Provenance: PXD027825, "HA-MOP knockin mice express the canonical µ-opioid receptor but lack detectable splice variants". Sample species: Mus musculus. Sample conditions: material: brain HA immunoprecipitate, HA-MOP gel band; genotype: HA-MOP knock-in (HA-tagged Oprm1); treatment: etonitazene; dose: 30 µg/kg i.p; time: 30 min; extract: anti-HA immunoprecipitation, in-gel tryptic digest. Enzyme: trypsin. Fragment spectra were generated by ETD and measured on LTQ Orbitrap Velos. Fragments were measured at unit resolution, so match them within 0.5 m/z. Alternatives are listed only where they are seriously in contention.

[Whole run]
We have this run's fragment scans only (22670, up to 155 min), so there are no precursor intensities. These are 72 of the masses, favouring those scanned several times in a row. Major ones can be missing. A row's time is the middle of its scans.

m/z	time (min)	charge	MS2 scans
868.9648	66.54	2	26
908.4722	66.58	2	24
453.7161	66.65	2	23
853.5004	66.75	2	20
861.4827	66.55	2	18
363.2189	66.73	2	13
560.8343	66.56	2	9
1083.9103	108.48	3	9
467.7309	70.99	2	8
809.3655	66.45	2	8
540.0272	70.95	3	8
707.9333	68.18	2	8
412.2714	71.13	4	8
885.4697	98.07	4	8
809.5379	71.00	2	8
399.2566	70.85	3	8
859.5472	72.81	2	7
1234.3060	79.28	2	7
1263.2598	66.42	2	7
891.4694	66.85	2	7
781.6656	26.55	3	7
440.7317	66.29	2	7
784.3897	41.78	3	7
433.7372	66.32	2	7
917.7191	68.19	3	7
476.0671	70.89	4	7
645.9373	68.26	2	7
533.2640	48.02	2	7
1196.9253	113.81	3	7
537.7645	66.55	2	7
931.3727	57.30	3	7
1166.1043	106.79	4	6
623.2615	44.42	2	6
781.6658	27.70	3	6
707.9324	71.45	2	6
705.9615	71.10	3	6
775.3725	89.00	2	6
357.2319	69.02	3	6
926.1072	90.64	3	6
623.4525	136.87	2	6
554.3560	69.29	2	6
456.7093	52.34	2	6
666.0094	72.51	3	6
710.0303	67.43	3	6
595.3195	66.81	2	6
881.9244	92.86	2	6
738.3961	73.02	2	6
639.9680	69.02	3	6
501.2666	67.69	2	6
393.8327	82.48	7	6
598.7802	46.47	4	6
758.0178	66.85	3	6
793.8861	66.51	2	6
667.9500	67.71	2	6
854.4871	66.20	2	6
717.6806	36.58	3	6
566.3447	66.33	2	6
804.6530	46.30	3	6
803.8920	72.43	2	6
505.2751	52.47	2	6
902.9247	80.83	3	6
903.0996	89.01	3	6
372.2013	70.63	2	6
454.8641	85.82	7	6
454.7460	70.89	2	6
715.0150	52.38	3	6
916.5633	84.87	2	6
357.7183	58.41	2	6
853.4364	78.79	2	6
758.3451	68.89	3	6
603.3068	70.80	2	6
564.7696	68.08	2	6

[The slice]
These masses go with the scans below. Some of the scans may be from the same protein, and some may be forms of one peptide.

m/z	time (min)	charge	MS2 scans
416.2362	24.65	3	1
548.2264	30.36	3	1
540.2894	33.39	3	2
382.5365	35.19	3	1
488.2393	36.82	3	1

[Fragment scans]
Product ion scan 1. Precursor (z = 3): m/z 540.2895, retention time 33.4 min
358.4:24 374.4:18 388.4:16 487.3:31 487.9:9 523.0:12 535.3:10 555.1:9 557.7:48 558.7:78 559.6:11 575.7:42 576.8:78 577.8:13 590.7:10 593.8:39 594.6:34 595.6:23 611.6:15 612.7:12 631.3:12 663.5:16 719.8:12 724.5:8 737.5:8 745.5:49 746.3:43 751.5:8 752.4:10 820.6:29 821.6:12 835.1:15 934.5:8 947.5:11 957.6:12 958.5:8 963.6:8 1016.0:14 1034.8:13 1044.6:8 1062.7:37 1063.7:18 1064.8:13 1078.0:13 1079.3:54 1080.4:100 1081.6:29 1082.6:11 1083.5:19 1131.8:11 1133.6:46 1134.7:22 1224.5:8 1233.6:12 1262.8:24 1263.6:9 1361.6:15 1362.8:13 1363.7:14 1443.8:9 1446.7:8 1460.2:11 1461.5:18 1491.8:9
Labelled peaks: z3 (358.4), c3 (388.4), z4 (487.3), z9++ (523.0), c6 (663.5), z13++ or c13++ (745.5), z7 (820.6), z8 (957.6), z9 (1044.6), z10 (1131.8), c10 (1133.6), c11 (1262.8)
Match: LKETSSHVPHEINK (0.99)
Protein: RAS guanyl-releasing protein 1 (Rasgrp1, Q9Z1S3)

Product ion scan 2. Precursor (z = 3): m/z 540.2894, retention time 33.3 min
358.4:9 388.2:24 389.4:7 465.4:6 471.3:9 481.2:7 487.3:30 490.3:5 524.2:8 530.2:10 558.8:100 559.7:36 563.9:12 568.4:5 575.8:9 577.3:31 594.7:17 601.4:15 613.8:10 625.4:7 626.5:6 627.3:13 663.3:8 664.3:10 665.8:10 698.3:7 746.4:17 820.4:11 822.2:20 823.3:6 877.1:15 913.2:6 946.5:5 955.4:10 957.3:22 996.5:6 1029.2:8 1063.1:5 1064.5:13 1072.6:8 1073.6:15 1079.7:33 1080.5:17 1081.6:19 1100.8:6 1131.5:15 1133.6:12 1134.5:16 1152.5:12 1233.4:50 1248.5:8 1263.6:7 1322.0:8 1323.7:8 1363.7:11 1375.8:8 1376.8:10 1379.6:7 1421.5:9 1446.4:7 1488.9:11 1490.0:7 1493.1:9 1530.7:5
Same precursor as scan 1 and at about the same time. Recurring here: that scan's c3, c6, c10, z4, z7 and z10.
Labelled peaks: c3 (388.2), z4 (487.3), c6 (663.3), z7 (820.4), c9 (996.5), z10 (1131.5), c10 (1133.6), c12 (1375.8)
Match: LKETSSHVPHEINK (0.90)
Protein: RAS guanyl-releasing protein 1 (Rasgrp1, Q9Z1S3)

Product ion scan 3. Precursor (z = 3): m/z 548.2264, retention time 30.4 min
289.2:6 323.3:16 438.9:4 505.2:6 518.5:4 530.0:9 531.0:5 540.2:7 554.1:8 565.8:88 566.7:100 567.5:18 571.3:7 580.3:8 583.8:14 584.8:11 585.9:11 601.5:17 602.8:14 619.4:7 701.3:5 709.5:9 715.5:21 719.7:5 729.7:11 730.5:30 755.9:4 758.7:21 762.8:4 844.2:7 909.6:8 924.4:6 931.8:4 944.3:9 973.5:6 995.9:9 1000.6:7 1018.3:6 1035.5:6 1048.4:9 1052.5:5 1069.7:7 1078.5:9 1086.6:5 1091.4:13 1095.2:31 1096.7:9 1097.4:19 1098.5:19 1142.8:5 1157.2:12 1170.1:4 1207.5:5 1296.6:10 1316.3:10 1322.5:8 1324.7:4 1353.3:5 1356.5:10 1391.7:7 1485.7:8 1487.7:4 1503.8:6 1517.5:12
Labelled peaks: c3 (323.3), c5 (565.8), z12++ (729.7), z13++ (758.7), z7 (844.2), c9 (944.3), z9 (1078.5), c10 (1091.4), c12 (1356.5), c13 (1485.7)
Match: (pyro)-QGHDQM(ox)SSGFQHER (0.99)
Protein: Leucine zipper putative tumor suppressor 1 (Lzts1, P60853)

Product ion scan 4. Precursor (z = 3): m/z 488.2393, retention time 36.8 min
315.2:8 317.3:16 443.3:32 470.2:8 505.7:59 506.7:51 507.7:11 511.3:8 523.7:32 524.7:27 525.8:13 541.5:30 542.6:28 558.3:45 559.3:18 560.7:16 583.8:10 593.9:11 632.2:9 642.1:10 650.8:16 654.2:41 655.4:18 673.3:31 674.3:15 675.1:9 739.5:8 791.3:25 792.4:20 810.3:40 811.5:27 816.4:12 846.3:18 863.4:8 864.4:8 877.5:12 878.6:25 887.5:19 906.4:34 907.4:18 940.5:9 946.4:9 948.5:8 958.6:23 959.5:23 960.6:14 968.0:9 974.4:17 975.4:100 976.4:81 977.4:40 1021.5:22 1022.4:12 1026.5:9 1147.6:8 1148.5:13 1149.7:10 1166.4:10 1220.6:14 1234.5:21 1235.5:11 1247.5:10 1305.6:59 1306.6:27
Labelled peaks: c3 (315.2), z3 (317.3), c5 (443.3), c10++ (505.7), z9++ (511.3), c6 (558.3), z12++ (632.2), z6 (654.2), c7 (673.3), z7 (791.3), c8 (810.3), z8 (906.4), z9 (1021.5), c11 (1147.6), c12 (1234.5), c13 (1305.6)
Match: SPLAGDDHSIHSAR (0.99)
Protein: Phosphatidylinositol polyphosphate 5-phosphatase type IV (Inpp5e, Q9JII1)

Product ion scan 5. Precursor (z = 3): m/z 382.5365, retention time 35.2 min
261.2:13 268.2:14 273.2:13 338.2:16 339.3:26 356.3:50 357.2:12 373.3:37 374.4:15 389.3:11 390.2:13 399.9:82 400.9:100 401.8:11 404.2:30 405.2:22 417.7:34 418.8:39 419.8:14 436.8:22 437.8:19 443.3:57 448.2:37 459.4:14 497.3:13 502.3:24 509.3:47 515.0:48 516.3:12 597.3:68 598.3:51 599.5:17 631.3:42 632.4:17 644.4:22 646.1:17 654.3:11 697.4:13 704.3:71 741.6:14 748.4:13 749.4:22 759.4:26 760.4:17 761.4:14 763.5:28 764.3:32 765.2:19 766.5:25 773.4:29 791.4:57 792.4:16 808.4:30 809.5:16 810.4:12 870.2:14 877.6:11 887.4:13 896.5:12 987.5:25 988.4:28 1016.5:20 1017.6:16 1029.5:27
Labelled peaks: c3 (339.3), z3 (356.3), z4 (443.3), z10++ (448.2), z6 (597.3), z7 (654.3), c8 (704.3), c9 (791.4), z9 (808.4), c11 (1016.5)
Match: SFSGPGGPSKPK (0.99)
Protein: Tether containing UBX domain for GLUT4 (Aspscr1, Q8VBT9)

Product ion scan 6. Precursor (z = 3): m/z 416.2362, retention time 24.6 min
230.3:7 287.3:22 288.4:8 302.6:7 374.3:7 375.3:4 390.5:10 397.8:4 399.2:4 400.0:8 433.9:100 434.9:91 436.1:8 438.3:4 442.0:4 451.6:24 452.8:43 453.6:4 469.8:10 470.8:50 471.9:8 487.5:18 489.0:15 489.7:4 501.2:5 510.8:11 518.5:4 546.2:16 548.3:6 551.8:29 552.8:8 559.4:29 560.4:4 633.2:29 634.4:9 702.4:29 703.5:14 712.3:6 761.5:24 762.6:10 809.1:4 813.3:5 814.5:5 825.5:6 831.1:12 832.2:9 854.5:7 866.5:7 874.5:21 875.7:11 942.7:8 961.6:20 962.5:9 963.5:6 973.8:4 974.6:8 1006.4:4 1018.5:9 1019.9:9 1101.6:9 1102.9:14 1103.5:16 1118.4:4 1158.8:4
Labelled peaks: z2 (230.3), z3 (287.3), z4 (374.3), z5 (487.5), c4 (546.2), z10++ (551.8), c10++ (559.4), c5 (633.2), z7 (702.4), c6 (761.5), c7 (874.5), c8 (961.6), c9 (1018.5)
Match: KRPM(ox)SQISGVK (0.99)
Protein: 3',5'-cyclic-AMP phosphodiesterase 4D (Pde4d, Q01063)

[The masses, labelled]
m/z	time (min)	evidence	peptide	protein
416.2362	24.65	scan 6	KRPM(ox)SQISGVK	Pde4d
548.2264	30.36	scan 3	(pyro)-QGHDQM(ox)SSGFQHER	Lzts1
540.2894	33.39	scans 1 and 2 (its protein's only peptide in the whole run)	LKETSSHVPHEINK	Rasgrp1 (rests on one peptide)
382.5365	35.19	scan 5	SFSGPGGPSKPK	Aspscr1
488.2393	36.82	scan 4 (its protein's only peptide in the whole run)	SPLAGDDHSIHSAR	Inpp5e (rests on one peptide)